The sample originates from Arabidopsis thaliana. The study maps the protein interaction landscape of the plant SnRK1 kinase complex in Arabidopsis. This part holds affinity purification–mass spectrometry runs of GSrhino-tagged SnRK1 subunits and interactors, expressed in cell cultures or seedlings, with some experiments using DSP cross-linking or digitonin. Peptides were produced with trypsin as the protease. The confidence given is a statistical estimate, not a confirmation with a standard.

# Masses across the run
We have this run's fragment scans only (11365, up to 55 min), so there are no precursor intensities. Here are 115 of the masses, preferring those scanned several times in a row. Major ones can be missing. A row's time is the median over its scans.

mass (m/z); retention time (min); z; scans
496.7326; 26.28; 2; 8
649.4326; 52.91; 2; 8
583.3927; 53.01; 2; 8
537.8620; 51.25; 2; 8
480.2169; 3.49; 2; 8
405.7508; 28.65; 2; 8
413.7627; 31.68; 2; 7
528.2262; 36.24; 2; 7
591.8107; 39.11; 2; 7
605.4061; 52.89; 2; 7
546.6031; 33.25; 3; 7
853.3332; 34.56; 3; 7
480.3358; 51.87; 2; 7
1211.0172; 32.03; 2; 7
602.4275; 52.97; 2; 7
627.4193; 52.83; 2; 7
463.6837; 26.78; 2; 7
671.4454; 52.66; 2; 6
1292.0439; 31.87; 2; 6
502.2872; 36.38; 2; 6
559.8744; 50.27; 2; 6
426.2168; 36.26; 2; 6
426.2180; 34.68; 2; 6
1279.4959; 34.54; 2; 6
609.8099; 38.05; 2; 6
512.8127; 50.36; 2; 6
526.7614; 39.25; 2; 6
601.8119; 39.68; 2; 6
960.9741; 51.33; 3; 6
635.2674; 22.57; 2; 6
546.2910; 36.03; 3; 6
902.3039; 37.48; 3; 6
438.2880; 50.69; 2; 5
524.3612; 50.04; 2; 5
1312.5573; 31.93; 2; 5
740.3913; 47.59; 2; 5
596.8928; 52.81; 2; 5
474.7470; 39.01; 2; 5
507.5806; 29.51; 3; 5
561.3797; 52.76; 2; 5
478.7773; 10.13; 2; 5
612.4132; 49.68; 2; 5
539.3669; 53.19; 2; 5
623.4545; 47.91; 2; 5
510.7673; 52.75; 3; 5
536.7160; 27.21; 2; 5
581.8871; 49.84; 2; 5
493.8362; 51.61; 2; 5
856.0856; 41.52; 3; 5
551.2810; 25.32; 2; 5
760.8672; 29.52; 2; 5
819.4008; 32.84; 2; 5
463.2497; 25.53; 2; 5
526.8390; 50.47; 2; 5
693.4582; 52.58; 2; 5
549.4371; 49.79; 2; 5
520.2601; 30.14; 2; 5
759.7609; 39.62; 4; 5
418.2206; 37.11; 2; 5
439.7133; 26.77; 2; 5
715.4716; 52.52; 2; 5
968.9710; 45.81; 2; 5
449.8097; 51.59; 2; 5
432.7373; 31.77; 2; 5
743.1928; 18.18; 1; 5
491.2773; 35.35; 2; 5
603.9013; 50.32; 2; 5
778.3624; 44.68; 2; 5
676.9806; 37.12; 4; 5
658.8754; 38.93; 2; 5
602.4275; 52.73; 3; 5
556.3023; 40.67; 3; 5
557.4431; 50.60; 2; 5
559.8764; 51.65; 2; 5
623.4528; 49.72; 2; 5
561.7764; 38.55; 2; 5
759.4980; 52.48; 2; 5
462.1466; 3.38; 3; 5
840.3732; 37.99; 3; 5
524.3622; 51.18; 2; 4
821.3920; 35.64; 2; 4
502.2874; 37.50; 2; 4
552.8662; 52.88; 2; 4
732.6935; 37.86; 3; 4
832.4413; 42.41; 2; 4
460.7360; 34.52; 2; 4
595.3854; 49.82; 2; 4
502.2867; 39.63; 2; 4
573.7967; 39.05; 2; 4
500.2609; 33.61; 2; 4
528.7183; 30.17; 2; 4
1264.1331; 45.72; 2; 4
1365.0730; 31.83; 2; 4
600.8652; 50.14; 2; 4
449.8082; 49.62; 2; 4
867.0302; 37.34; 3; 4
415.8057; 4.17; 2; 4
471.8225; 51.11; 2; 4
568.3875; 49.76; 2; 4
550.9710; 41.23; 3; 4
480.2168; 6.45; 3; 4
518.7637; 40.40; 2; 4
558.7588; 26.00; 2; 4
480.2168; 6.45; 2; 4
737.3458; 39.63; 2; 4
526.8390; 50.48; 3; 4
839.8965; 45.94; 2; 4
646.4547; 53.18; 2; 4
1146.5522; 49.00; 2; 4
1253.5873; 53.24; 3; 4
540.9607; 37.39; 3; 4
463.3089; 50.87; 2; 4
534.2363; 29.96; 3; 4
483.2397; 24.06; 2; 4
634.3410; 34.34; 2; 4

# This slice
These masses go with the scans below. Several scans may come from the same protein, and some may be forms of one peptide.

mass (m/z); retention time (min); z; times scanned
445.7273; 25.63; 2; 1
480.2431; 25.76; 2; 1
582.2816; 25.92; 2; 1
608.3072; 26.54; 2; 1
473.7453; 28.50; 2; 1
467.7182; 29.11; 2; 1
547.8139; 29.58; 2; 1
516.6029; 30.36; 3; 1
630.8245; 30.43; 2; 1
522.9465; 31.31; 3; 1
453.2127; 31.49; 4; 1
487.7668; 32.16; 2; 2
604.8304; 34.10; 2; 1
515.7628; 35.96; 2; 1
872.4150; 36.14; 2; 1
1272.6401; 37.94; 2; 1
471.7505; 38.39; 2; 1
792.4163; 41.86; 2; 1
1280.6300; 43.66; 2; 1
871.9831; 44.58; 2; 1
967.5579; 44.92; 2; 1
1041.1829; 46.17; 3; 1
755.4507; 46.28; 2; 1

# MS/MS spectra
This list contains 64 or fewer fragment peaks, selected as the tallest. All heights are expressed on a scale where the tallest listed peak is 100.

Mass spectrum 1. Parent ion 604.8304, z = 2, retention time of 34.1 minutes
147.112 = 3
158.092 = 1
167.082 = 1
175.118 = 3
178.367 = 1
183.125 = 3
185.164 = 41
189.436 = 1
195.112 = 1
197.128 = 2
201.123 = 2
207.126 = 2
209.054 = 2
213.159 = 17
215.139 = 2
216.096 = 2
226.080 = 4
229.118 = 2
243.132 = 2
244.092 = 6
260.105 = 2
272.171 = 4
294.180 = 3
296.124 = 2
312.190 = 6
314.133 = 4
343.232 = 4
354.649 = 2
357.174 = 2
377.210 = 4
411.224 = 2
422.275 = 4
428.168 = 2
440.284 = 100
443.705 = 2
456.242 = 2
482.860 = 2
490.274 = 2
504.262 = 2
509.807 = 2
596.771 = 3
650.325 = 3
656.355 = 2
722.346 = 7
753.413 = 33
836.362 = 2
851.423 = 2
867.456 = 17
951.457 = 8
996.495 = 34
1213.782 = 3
Call: VIENPTDPPVK
Confidence: 99%
From: Ethylene-responsive transcription factor ERF113 (ERF113, Q9LYU3)
Peak identities: 440.28 = y4, 185.16 = a2, 996.50 = y9, 753.41 = y7, 867.46 = y8, 213.16 = b2, 244.09 = int. EN, 377.21 = y7²⁺, 343.23 = y3, 314.13 = int. PTD, 422.28 = y4-H2O, 226.08 = int. EN-H2O, 147.11 = y1, 294.18 = int. PPV, 215.14 = int. IE-CO, 456.24 = b4, 357.17 = int. IEN, 197.13 = int. PV, 656.36 = y6, 216.10 = int. EN-CO, 296.12 = int. PTD-H2O, 243.13 = int. IE, 195.11 = int. PP

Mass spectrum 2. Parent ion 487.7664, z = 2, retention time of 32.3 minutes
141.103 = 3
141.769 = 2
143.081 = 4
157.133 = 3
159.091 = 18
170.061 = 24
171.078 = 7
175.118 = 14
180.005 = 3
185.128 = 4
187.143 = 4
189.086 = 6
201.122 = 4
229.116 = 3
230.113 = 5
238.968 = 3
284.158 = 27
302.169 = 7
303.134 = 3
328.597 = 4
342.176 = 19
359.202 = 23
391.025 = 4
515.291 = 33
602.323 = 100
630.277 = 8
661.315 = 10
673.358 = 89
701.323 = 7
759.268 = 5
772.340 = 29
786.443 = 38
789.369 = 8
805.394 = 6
Call: VTTAENALR
Confidence: 55%
From: Two-component response regulator ARR16 (ARR16, Q9SHC2), if the peptide is right
Peak identities: 602.32 = y5, 673.36 = y6, 284.16 = b3-H2O, 175.12 = y1, 302.17 = b3, 185.13 = int. AL, 201.12 = b2, 157.13 = int. AL-CO

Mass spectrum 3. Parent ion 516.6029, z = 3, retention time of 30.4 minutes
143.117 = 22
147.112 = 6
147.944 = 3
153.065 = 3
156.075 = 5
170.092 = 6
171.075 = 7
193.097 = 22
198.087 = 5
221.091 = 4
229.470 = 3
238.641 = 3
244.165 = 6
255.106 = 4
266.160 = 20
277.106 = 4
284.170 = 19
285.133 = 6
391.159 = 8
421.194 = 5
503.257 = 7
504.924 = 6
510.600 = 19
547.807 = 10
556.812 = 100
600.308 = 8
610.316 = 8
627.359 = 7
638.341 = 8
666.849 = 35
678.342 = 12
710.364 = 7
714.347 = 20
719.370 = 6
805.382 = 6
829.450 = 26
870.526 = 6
Call: unknown

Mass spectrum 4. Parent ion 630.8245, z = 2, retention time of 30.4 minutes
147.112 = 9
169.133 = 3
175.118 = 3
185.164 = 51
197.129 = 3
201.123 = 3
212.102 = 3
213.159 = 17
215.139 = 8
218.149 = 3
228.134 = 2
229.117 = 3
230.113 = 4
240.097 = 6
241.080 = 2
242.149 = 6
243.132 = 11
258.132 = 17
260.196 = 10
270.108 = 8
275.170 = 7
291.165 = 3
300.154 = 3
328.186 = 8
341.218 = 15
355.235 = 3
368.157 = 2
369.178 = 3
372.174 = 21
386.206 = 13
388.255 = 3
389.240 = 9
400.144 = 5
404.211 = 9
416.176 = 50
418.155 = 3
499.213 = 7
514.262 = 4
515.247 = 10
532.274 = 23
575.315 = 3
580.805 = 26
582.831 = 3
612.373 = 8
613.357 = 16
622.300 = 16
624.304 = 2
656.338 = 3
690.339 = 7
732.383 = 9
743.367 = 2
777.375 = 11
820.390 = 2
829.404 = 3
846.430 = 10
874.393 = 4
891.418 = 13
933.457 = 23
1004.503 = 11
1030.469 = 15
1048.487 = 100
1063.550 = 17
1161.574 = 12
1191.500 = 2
Call: VLDSNTVQEQK
Confidence: 99%
From: Structural maintenance of chromosomes protein 3 (SMC3, Q56YN8)
Peak identities: 1048.49 = y9, 185.16 = a2, 933.46 = y8, 532.27 = y4, 213.16 = b2, 622.30 = prec-NH3²⁺, 1030.47 = y9-H2O, 386.21 = y3-H2O, 1161.57 = y10, 515.25 = y4-NH3, 846.43 = y7, 147.11 = y1, 404.21 = y3, 732.38 = y6, 328.19 = b3, 275.17 = y2, 514.26 = y4-H2O, 229.12 = int. LD, 829.40 = y7-NH3, 201.12 = int. TV, 418.16 = int. DSNT, 228.13 = int. VQ

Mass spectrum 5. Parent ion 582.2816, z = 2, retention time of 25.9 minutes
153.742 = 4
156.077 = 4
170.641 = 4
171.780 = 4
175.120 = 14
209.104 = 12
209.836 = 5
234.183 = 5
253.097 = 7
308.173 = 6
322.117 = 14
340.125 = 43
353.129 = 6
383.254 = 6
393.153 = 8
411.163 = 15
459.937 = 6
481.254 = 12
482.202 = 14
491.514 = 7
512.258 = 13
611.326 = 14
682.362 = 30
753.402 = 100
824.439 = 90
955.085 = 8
Call: SDHAAAVHAER
Confidence: 99%
From: Acyl-CoA-binding domain-containing protein 4 (ACBP4, Q9MA55) (or a close relative)
Peak identities: 753.40 = y7, 824.44 = y8, 340.13 = b3, 682.36 = y6, 411.16 = b4, 482.20 = b5, 322.12 = b3-H2O, 175.12 = y1, 611.33 = y5, 512.26 = y4, 209.10 = int. HA, 481.25 = y9²⁺, 393.15 = b4-H2O, 308.17 = int. AVH

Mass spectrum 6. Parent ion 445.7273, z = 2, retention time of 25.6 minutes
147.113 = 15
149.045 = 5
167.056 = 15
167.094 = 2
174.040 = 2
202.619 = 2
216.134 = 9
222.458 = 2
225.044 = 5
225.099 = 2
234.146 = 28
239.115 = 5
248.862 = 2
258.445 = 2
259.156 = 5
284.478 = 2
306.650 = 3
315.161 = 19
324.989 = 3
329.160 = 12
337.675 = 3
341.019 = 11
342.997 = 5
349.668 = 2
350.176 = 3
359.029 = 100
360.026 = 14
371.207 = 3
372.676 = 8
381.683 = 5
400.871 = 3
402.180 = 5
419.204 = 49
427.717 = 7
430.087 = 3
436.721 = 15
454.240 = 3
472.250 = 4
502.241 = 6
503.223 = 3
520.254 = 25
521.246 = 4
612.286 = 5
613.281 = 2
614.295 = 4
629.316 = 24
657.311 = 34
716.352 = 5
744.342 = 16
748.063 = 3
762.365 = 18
Call: RFDTHSK
Confidence: 90%
From: 26S proteasome non-ATPase regulatory subunit 14 homolog (RPN11, Q9LT08)
Peak identities: 419.20 = b3, 657.31 = b5, 234.15 = y2, 520.25 = b4, 629.32 = a5, 744.34 = b6, 147.11 = y1, 436.72 = prec-H2O²⁺, 329.16 = b5²⁺, 216.13 = y2-H2O, 372.68 = b6²⁺, 502.24 = b4-H2O, 239.12 = int. TH, 402.18 = b3-NH3, 716.35 = a6, 472.25 = y4, 503.22 = b4-NH3, 371.21 = y3, 454.24 = y4-H2O, 225.10 = int. HS

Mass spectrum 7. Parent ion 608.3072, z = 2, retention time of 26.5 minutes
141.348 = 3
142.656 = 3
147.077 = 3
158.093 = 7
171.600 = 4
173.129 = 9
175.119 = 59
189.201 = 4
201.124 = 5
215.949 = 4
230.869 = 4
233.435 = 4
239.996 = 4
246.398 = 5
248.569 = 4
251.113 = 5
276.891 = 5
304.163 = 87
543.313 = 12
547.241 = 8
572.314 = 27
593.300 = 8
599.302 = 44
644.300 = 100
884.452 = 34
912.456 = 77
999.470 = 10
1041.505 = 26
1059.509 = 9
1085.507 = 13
Call: LSSQRPGGEER
Confidence: 99%
From: Brefeldin A-inhibited guanine nucleotide-exchange protein 5 (BIG5, F4IXW2)
Peak identities: 644.30 = y6, 304.16 = y2, 912.46 = b9, 175.12 = y1, 599.30 = prec-H2O²⁺, 572.31 = b5, 1041.51 = b10, 1085.51 = y10-NH3, 173.13 = a2, 158.09 = y1-NH3, 201.12 = b2

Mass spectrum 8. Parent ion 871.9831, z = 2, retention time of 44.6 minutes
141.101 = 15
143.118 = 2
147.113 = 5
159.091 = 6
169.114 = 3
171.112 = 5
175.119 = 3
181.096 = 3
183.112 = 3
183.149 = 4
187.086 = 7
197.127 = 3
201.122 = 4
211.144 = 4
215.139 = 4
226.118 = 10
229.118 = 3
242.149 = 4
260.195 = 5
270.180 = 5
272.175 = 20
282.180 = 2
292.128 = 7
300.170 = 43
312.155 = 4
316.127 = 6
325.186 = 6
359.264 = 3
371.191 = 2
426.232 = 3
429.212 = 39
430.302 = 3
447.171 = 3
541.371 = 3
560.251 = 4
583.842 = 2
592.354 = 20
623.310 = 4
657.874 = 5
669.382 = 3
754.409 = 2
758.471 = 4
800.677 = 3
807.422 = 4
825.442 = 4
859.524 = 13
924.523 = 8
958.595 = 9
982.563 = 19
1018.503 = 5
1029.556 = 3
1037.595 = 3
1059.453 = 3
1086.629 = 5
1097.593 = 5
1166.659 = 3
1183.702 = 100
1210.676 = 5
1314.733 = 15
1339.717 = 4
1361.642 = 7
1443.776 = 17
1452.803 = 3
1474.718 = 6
Call: LWEMPQVTNTIAVLK
Confidence: 99%
From: U4/U6 small nuclear ribonucleoprotein PRP4-like protein (LIS, O22212)
Peak identities: 1183.70 = y11, 300.17 = b2, 429.21 = b3, 592.35 = y11²⁺, 272.18 = a2, 1443.78 = y13, 1314.73 = y12, 859.52 = y8, 226.12 = int. PQ, 958.60 = y9, 316.13 = int. WE, 159.09 = W immonium, 325.19 = int. PQV, 171.11 = int. AV, 147.11 = y1, 260.20 = y2, 657.87 = y12²⁺, 201.12 = int. VT, 560.25 = b4, 758.47 = y7, 215.14 = int. TI, 430.30 = y4, 426.23 = int. PQVT, 1166.66 = y11-NH3, 447.17 = int. WEM, 183.11 = int. VT-H2O, 197.13 = int. TI-H2O, 359.26 = y3, 143.12 = int. AV-CO, 583.84 = y11-NH3²⁺

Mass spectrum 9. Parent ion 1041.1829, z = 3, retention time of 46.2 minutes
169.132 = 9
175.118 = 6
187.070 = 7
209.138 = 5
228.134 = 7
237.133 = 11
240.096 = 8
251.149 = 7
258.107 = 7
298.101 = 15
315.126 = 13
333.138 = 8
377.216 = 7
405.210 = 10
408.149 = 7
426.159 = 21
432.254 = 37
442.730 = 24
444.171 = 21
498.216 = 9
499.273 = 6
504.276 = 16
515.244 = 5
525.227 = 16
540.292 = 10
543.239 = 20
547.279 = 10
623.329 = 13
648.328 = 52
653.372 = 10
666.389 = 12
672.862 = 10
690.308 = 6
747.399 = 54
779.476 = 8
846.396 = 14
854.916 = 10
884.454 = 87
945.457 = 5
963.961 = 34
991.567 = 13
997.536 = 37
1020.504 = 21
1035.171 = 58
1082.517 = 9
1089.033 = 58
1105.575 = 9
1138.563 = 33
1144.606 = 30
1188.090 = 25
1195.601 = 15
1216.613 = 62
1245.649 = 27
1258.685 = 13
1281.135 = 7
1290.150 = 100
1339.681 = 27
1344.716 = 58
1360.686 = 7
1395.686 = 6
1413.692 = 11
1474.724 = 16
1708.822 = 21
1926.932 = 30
Call: EGEQVFGVVHIFASFNDTFIHVTDLSGR
Confidence: 99%
From: Small ribosomal subunit protein uS11z (RPS14A, Q9SIH0) (or a close relative)
Peak identities: 1290.15 = y23²⁺, 884.45 = y8, 1216.61 = y22²⁺, 1035.17 = prec-H2O³⁺, 1089.03 = y19²⁺, 747.40 = y7, 648.33 = y6, 997.54 = y9, 432.25 = y4, 963.96 = y17²⁺, 1138.56 = y20²⁺, 1144.61 = y10, 1926.93 = y17, 1339.68 = y24²⁺, 1245.65 = y11, 442.73 = y8²⁺, 444.17 = b4, 426.16 = b4-H2O, 1020.50 = y18²⁺, 1708.82 = y15, 543.24 = b5, 525.23 = b5-H2O, 1474.72 = y13, 1195.60 = b11, 298.10 = b3-H2O, 846.40 = b8, 315.13 = int. GEQ, 623.33 = y11²⁺, 237.13 = int. VH, 1413.69 = b13, 854.92 = y15²⁺, 547.28 = y5, 1082.52 = b10, 240.10 = int. EQ-H2O, 251.15 = int. HI, 1281.14 = y23-H2O²⁺, 258.11 = int. EQ, 187.07 = b2, 228.13 = int. QV, 1360.69 = y12, 175.12 = y1, 1395.69 = b13-H2O, 690.31 = b6, 499.27 = y9²⁺, 209.14 = int. VH-CO, 515.24 = a5, 945.46 = b9

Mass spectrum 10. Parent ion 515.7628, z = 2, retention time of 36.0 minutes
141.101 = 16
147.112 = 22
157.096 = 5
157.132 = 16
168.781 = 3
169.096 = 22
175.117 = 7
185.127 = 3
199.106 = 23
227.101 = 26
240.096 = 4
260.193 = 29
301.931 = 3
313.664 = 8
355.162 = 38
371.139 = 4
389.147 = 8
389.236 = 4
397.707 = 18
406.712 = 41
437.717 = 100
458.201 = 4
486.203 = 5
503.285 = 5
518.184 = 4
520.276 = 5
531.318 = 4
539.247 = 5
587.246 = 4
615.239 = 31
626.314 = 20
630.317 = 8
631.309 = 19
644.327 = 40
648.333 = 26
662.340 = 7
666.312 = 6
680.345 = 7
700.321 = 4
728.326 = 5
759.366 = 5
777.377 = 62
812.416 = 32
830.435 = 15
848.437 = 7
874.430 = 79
Call: GVPEQMEIK
Confidence: 90%
From: K Homology domain-containing protein (AN1_LOCUS3396, A0A654EQR5)
Peak identities: 437.72 = y7²⁺, 874.43 = y7, 777.38 = y6, 355.16 = int. PEQ, 615.24 = int. PEQME, 260.19 = y2, 227.10 = int. PE, 648.33 = y5, 199.11 = int. PE-CO, 147.11 = y1, 631.31 = y5-NH3, 389.15 = int. EQM, 630.32 = y5-H2O, 728.33 = int. PEQMEI, 520.28 = y4, 759.37 = y6-H2O, 157.10 = b2, 389.24 = y3, 371.14 = int. EQM-H2O, 518.18 = int. EQME

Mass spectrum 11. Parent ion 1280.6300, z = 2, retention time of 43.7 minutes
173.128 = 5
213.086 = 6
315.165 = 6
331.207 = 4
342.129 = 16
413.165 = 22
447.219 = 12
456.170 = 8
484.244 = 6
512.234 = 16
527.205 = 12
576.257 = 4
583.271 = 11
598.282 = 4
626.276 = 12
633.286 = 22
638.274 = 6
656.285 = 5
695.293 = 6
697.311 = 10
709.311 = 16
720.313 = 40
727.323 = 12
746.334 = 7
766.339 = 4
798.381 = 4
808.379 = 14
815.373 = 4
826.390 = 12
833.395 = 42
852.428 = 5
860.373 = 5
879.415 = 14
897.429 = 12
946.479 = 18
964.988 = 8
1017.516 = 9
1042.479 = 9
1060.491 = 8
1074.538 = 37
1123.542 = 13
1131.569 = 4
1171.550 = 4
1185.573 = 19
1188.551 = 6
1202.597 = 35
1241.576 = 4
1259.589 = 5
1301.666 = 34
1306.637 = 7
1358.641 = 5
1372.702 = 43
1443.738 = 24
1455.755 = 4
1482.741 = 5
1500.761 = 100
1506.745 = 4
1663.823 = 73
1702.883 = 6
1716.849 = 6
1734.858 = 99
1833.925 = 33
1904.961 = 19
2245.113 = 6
Call: SINPDEAVAYGAAVQGAILSGEGNEK
Confidence: 99%
From: Heat shock 70 kDa protein 1 (HSP70-1, P22953)
Peak identities: 1500.76 = y16, 1734.86 = y18, 1663.82 = y17, 1372.70 = y14, 833.40 = y8, 720.31 = y7, 1074.54 = y11, 1202.60 = y12, 1301.67 = y13, 1833.93 = y19, 1443.74 = y15, 633.29 = y6, 413.17 = int. PDEA, 1185.57 = y12-NH3, 1904.96 = y20, 946.48 = y9, 342.13 = int. PDE, 709.31 = b7-H2O, 512.23 = int. PDEAV, 808.38 = b8-H2O, 879.42 = b9-H2O, 1123.54 = y23²⁺, 826.39 = b8, 897.43 = b9, 727.32 = b7, 447.22 = y4, 583.27 = int. PDEAVA, 1042.48 = b10-H2O, 1017.52 = y10, 456.17 = int. NPDE, 1060.49 = b10, 1188.55 = b12, 213.09 = int. PD, 1716.85 = y18-H2O, 638.27 = b6-H2O, 315.17 = b3, 173.13 = a2, 1259.59 = b13, 1482.74 = y16-H2O, 1358.64 = b14, 656.29 = b6, 1241.58 = b13-H2O, 576.26 = y5

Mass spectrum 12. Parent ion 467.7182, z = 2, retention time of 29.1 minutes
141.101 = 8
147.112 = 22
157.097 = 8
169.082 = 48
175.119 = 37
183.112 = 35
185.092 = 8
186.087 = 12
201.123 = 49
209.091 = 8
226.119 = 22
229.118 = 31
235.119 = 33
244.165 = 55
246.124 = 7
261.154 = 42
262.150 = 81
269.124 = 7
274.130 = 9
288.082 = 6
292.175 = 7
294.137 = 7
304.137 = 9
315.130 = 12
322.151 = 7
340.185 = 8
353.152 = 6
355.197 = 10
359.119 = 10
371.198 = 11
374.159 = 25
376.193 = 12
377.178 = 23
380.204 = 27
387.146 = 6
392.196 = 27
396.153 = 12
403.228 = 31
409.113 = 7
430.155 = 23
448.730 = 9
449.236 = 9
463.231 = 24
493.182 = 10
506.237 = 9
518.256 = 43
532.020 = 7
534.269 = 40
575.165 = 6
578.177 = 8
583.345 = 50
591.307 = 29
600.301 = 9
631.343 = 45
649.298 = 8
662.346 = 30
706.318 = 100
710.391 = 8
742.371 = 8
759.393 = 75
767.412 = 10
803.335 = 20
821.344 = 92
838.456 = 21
Call: LDGDAAMNK
Confidence: 99%
From: Protein SGT1 homolog B (SGT1B, Q9SUT5)
Peak identities: 706.32 = y7, 821.34 = y8, 201.12 = a2, 261.15 = y2, 534.27 = y5, 229.12 = b2, 392.20 = y3, 463.23 = y4, 147.11 = y1, 803.34 = y8-H2O, 315.13 = int. GDAA, 359.12 = int. DGDA, 649.30 = y6, 288.08 = int. DGD

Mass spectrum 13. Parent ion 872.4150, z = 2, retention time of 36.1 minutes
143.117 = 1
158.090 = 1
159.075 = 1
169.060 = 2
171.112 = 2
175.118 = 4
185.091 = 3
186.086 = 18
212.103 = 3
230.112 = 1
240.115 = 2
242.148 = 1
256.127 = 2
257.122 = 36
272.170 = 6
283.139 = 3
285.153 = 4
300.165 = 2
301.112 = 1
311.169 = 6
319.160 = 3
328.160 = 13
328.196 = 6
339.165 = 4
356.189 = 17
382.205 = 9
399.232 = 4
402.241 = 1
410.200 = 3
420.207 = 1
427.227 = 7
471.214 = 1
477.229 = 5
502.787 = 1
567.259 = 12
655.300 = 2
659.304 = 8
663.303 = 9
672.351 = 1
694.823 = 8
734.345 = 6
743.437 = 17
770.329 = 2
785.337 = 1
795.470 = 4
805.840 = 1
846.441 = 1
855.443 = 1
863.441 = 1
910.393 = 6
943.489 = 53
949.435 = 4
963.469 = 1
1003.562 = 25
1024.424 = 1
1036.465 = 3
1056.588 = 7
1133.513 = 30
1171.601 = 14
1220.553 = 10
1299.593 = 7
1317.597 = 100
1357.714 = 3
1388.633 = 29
Call: ANAVAPSPSGSAAWGTGDK
Confidence: 99%
From: a variant or close relative of Protein RNA-directed DNA methylation 3 (RDM3, F4JW79)
Peak identities: 1317.60 = y14, 257.12 = b3, 1133.51 = y12, 1388.63 = y15, 186.09 = b2, 356.19 = b4, 567.26 = y12²⁺, 1220.55 = y13, 663.30 = y6, 694.82 = y15²⁺, 659.30 = y14²⁺, 1299.59 = y14-H2O, 427.23 = b5, 328.20 = a4, 734.35 = y7, 477.23 = y5, 949.44 = y10, 399.23 = a5, 339.17 = b4-NH3, 285.15 = int. NAV, 185.09 = int. PS, 1036.47 = y11, 212.10 = int. SAA-H2O, 410.20 = b5-NH3, 319.16 = y3, 256.13 = int. APS, 169.06 = b2-NH3, 171.11 = int. AV, 159.08 = int. SA, 242.15 = int. AVA, 420.21 = y4, 230.11 = int. SAA, 471.21 = int. PSGSAA, 158.09 = a2, 143.12 = int. AV-CO

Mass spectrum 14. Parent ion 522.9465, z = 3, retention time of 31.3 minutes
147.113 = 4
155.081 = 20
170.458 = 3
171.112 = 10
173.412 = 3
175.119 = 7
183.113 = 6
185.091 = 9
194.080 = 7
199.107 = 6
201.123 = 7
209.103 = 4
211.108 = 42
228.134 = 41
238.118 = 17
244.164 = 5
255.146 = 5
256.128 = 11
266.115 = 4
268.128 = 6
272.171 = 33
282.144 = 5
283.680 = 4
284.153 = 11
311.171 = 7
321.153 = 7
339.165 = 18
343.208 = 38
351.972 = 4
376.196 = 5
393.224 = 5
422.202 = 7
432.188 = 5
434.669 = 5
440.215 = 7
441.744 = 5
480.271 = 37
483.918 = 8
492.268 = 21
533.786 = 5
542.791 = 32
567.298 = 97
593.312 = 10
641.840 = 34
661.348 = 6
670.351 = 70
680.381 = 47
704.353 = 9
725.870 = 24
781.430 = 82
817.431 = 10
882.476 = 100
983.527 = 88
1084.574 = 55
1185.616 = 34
Call: VQGPTTTTTISHAPR
Confidence: 99%
From: Ethylene-responsive transcription factor ERF113 (ERF113, Q9LYU3)
Peak identities: 882.48 = y8, 567.30 = y5, 983.53 = y9, 781.43 = y7, 670.35 = y13²⁺, 1084.57 = y10, 680.38 = y6, 211.11 = b2-NH3, 228.13 = b2, 343.21 = y3, 480.27 = y4, 1185.62 = y11, 641.84 = y12²⁺, 272.17 = y2, 542.79 = y10²⁺, 725.87 = y14-NH3²⁺, 492.27 = y9²⁺, 155.08 = int. GP, 238.12 = int. GPT-H2O, 256.13 = int. GPT, 284.15 = y5²⁺, 593.31 = y11²⁺, 171.11 = int. PT-CO, 201.12 = int. IS, 175.12 = y1, 268.13 = b3-NH3, 661.35 = y13-H2O²⁺, 183.11 = int. IS-H2O, 199.11 = int. PT, 255.15 = y2-NH3, 533.79 = y10-H2O²⁺, 441.74 = y8²⁺, 209.10 = int. HA

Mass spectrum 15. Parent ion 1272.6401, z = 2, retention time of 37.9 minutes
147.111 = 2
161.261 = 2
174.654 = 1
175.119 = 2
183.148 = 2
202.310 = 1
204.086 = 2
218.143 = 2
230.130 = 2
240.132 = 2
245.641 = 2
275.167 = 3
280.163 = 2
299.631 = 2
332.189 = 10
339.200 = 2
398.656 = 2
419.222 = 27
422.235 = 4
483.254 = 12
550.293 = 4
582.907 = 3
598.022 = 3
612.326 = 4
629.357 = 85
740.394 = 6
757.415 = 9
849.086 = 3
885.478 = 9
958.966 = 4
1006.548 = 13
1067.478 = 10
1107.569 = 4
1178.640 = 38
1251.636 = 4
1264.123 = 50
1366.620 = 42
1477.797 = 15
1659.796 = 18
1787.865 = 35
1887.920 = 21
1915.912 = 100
Call: unknown

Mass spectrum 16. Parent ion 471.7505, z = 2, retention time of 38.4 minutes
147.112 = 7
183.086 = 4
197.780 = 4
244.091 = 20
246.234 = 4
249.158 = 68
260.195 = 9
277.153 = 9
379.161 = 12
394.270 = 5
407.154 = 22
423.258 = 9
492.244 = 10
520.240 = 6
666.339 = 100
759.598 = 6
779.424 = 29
Call: YIDQYLK
Confidence: 95%
From: MADS-box transcription factor family protein (AGL45, F4J9K3)
Peak identities: 666.34 = y5, 249.16 = a2, 779.42 = y6, 407.15 = int. DQY, 244.09 = int. DQ, 492.24 = a4, 277.15 = b2, 423.26 = y3, 260.20 = y2, 147.11 = y1, 520.24 = b4

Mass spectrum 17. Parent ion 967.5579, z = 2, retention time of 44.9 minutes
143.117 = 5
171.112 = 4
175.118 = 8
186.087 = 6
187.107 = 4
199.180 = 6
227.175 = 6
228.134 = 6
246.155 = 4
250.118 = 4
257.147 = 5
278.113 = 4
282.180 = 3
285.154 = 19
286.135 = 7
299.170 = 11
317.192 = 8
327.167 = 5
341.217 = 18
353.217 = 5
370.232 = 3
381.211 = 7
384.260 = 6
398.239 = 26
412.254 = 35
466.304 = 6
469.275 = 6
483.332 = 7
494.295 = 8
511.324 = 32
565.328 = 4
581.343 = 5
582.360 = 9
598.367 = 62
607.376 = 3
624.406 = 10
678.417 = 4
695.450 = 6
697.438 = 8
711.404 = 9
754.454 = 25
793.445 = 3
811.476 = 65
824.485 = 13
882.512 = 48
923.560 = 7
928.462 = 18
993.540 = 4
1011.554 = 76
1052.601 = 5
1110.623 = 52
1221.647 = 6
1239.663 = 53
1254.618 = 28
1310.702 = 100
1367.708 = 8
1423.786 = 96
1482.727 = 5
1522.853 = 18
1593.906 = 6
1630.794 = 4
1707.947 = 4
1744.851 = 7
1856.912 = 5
Call: LINAVIAEVEAGGVPALAAR
Confidence: 99%
From: K Homology domain-containing protein (AN1_LOCUS3396, A0A654EQR5)
Peak identities: 1310.70 = y14, 1423.79 = y15, 1011.55 = y11, 811.48 = y9, 598.37 = y6, 1239.66 = y13, 1110.62 = y12, 882.51 = y10, 412.25 = b4, 511.32 = b5, 398.24 = int. INAV, 754.45 = y8, 285.15 = int. NAV, 1522.85 = y16, 341.22 = b3, 824.49 = b8, 299.17 = int. INA, 624.41 = b6, 494.30 = b5-NH3, 175.12 = y1, 697.44 = y7, 317.19 = y3, 923.56 = b9, 384.26 = a4, 199.18 = a2, 186.09 = int. NA, 227.18 = b2, 1221.65 = y13-H2O, 228.13 = int. IN, 353.22 = int. PALA, 1052.60 = b10, 581.34 = y6-NH3, 143.12 = int. AV-CO, 171.11 = int. AV, 246.16 = y2, 993.54 = y11-H2O, 1707.95 = y18, 678.42 = b7-NH3, 607.38 = b6-NH3, 282.18 = int. PAL

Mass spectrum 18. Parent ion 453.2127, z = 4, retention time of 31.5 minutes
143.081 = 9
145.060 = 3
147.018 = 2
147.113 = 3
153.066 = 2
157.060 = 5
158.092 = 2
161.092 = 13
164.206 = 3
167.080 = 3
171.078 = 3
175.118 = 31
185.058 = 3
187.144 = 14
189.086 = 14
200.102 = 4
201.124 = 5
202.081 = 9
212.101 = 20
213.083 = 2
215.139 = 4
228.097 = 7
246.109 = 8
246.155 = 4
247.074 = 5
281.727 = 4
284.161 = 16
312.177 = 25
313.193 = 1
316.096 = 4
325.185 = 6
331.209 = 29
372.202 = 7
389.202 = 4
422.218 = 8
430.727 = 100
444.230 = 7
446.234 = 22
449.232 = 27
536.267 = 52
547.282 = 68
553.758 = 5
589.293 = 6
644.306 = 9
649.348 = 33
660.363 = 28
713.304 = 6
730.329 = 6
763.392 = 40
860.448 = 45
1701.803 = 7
Call: not identified

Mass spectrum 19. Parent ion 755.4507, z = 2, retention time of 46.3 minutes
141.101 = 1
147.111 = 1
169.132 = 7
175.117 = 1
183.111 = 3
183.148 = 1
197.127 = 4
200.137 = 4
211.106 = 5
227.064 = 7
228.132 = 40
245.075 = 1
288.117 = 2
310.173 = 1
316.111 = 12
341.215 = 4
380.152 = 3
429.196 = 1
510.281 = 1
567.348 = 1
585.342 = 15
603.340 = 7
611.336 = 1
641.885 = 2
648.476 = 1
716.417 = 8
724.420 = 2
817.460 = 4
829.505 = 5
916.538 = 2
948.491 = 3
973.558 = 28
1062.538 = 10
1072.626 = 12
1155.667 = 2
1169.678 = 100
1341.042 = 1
Call: INIPVGSLLSLVER
Confidence: 99%
From: Uncharacterized protein F12P21.4 (F12P21.4, Q9C756)
Peak identities: 1169.68 = y11, 228.13 = b2, 973.56 = y9, 585.34 = y11²⁺, 1072.63 = y10, 716.42 = y6, 169.13 = int. PV-CO, 603.34 = y5, 211.11 = b2-NH3, 829.51 = y7, 197.13 = int. PV, 200.14 = a2, 341.22 = b3, 641.89 = y12²⁺, 916.54 = y8, 567.35 = int. PVGSLL, 175.12 = y1

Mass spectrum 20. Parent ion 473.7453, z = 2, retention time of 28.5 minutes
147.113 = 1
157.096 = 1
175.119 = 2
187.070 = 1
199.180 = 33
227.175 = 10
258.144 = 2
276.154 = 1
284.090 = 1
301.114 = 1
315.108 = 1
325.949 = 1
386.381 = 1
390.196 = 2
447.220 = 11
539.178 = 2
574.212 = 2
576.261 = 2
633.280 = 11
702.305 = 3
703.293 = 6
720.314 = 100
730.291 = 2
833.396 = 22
Compared with scan 11, this peptide measures about 1613.77 Da lighter. Shared peaks include scan 11's y4, y5, y6, y7 and y8.
Call: ILSGEGNEK
Confidence: 99%
From: Heat shock 70 kDa protein 1 (HSP70-1, P22953) (or a close relative)
Peak identities: 720.31 = y7, 199.18 = a2, 833.40 = y8, 447.22 = y4, 633.28 = y6, 227.18 = b2, 703.29 = y7-NH3, 702.31 = y7-H2O, 576.26 = y5, 258.14 = y2-H2O, 390.20 = y3, 276.15 = y2, 301.11 = int. EGN, 187.07 = int. GE, 147.11 = y1

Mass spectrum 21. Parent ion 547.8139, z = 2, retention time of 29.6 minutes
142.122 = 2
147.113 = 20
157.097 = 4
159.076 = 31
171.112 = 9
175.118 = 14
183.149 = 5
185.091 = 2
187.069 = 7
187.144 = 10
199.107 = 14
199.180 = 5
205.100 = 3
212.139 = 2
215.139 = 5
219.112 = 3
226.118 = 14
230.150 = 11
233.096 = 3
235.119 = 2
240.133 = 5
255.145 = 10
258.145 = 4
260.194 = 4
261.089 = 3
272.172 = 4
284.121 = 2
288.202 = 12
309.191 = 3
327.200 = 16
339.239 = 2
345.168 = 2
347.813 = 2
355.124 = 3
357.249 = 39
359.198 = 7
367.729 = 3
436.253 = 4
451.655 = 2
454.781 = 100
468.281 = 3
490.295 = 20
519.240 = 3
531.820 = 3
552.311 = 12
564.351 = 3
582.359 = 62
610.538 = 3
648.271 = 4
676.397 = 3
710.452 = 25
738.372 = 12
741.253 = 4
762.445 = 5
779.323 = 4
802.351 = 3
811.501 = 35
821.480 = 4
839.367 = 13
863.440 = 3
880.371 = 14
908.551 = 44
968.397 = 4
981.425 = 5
Call: DAPTKPQPLK
Confidence: 99%
From: At2g32600/T26B15.16 (At2g32600, O80897)
Peak identities: 454.78 = y8²⁺, 582.36 = y5, 908.55 = y8, 357.25 = y3, 811.50 = y7, 159.08 = a2, 710.45 = y6, 147.11 = y1, 490.30 = y9²⁺, 327.20 = int. PTK, 199.11 = int. PT, 226.12 = int. PQ, 738.37 = b7, 552.31 = int. PTKPQ, 230.15 = int. TK, 171.11 = int. PT-CO, 187.07 = b2, 260.19 = y2, 436.25 = int. PQPL, 468.28 = y4-NH3, 309.19 = int. PTK-H2O, 284.12 = b3, 212.14 = int. TK-H2O, 339.24 = y3-H2O

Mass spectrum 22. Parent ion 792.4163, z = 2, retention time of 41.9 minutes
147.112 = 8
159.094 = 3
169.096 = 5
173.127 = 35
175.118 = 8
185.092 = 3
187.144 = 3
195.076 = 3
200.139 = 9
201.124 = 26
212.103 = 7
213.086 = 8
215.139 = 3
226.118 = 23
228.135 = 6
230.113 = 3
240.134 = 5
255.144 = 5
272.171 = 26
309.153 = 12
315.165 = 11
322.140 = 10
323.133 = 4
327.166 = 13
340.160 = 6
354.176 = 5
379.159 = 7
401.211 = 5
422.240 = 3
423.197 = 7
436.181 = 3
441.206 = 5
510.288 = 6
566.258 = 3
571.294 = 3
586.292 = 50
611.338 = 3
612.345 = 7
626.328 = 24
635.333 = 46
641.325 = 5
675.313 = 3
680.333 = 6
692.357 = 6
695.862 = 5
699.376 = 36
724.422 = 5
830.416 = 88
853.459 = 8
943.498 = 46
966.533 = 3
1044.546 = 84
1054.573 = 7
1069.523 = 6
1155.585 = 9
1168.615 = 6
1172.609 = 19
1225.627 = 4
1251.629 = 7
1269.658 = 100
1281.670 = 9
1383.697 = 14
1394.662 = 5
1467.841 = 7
Call: SINPQTIMLGQEPR
Confidence: 99%
From: 26S proteasome non-ATPase regulatory subunit 14 homolog (RPN11, Q9LT08)
Peak identities: 1269.66 = y11, 830.42 = y7, 1044.55 = y9, 586.29 = y5, 635.33 = y11²⁺, 943.50 = y8, 699.38 = y6, 173.13 = a2, 272.17 = y2, 201.12 = b2, 626.33 = y11-H2O²⁺, 226.12 = int. PQ, 1172.61 = y10, 1383.70 = y12, 327.17 = int. PQT, 309.15 = int. PQT-H2O, 315.17 = b3, 1155.59 = y10-NH3, 200.14 = int. IN-CO, 175.12 = y1, 212.10 = int. NP, 228.14 = int. IN, 340.16 = int. NPQ, 692.36 = y12²⁺, 401.21 = y3, 255.14 = y2-NH3, 441.21 = int. NPQT, 641.33 = b6, 187.14 = int. TI-CO, 215.14 = int. TI, 230.11 = int. QT

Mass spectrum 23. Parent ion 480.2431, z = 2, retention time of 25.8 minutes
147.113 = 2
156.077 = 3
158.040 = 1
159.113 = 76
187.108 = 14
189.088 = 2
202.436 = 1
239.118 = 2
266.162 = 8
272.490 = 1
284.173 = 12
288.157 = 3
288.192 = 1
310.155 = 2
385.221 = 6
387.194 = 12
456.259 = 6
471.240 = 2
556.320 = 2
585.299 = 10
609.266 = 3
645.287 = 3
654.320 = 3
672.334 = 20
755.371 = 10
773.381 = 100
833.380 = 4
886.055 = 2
Call: SVTSEATHK
Confidence: 99%
From: Protein SICKLE (SIC, Q9SB47)
Peak identities: 773.38 = y7, 159.11 = a2, 672.33 = y6, 187.11 = b2, 284.17 = y2, 387.19 = y7²⁺, 585.30 = y5, 755.37 = y7-H2O, 266.16 = y2-H2O, 456.26 = y4, 385.22 = y3, 288.16 = b3, 654.32 = y6-H2O, 189.09 = int. TS, 310.16 = int. ATH, 147.11 = y1, 471.24 = prec-H2O²⁺

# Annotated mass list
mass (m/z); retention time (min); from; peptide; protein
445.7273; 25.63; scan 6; RFDTHSK; RPN11
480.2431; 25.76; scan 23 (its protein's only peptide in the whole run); SVTSEATHK; SIC (rests on one peptide)
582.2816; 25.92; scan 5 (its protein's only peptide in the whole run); SDHAAAVHAER; ACBP4 (or a close relative) (rests on one peptide)
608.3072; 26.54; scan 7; LSSQRPGGEER; BIG5
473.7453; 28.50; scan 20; ILSGEGNEK; HSP70-1 (or a close relative)
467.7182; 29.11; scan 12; LDGDAAMNK; SGT1B
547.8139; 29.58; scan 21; DAPTKPQPLK; At2g32600/T26B15.16 (O80897)
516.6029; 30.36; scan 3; unlabelled; -
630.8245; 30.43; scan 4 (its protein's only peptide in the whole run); VLDSNTVQEQK; SMC3 (rests on one peptide)
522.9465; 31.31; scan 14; VQGPTTTTTISHAPR; ERF113
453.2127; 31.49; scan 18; unlabelled; -
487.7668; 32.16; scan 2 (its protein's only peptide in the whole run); VTTAENALR (uncertain); ARR16, if the peptide is right (rests on one peptide)
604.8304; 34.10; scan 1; VIENPTDPPVK; ERF113
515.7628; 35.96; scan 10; GVPEQMEIK; K Homology domain-containing protein (A0A654EQR5)
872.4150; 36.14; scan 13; ANAVAPSPSGSAAWGTGDK; a variant or close relative of RDM3
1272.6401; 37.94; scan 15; unlabelled; -
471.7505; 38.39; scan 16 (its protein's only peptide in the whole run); YIDQYLK; AGL45 (rests on one peptide)
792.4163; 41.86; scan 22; SINPQTIMLGQEPR; RPN11
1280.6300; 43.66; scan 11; SINPDEAVAYGAAVQGAILSGEGNEK; HSP70-1
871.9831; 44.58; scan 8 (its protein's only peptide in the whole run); LWEMPQVTNTIAVLK; LIS (rests on one peptide)
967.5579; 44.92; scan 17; LINAVIAEVEAGGVPALAAR; K Homology domain-containing protein (A0A654EQR5)
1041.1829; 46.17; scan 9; EGEQVFGVVHIFASFNDTFIHVTDLSGR; RPS14A (or a close relative)
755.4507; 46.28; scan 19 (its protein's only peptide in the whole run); INIPVGSLLSLVER; F12P21.4 (rests on one peptide)

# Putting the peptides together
- Scans 1 and 14: 2 peptides of Ethylene-responsive transcription factor ERF113 (ERF113, Q9LYU3). These scans cover residues 8-18 and 98-112 of its 212 residues.
- Scans 6 and 22: 2 peptides of 26S proteasome non-ATPase regulatory subunit 14 homolog (RPN11, Q9LT08). These scans cover residues 161-174 and 232-238 of its 308 residues.
- Scans 10 and 17: 2 peptides of K Homology domain-containing protein (AN1_LOCUS3396, A0A654EQR5). These scans cover residues 297-325 of its 763 residues.
- Scans 11 and 20: 2 peptides of Heat shock 70 kDa protein 1 (HSP70-1, P22953). These scans cover residues 368-393 of its 651 residues. 1 of the peptides could also come from a close relative.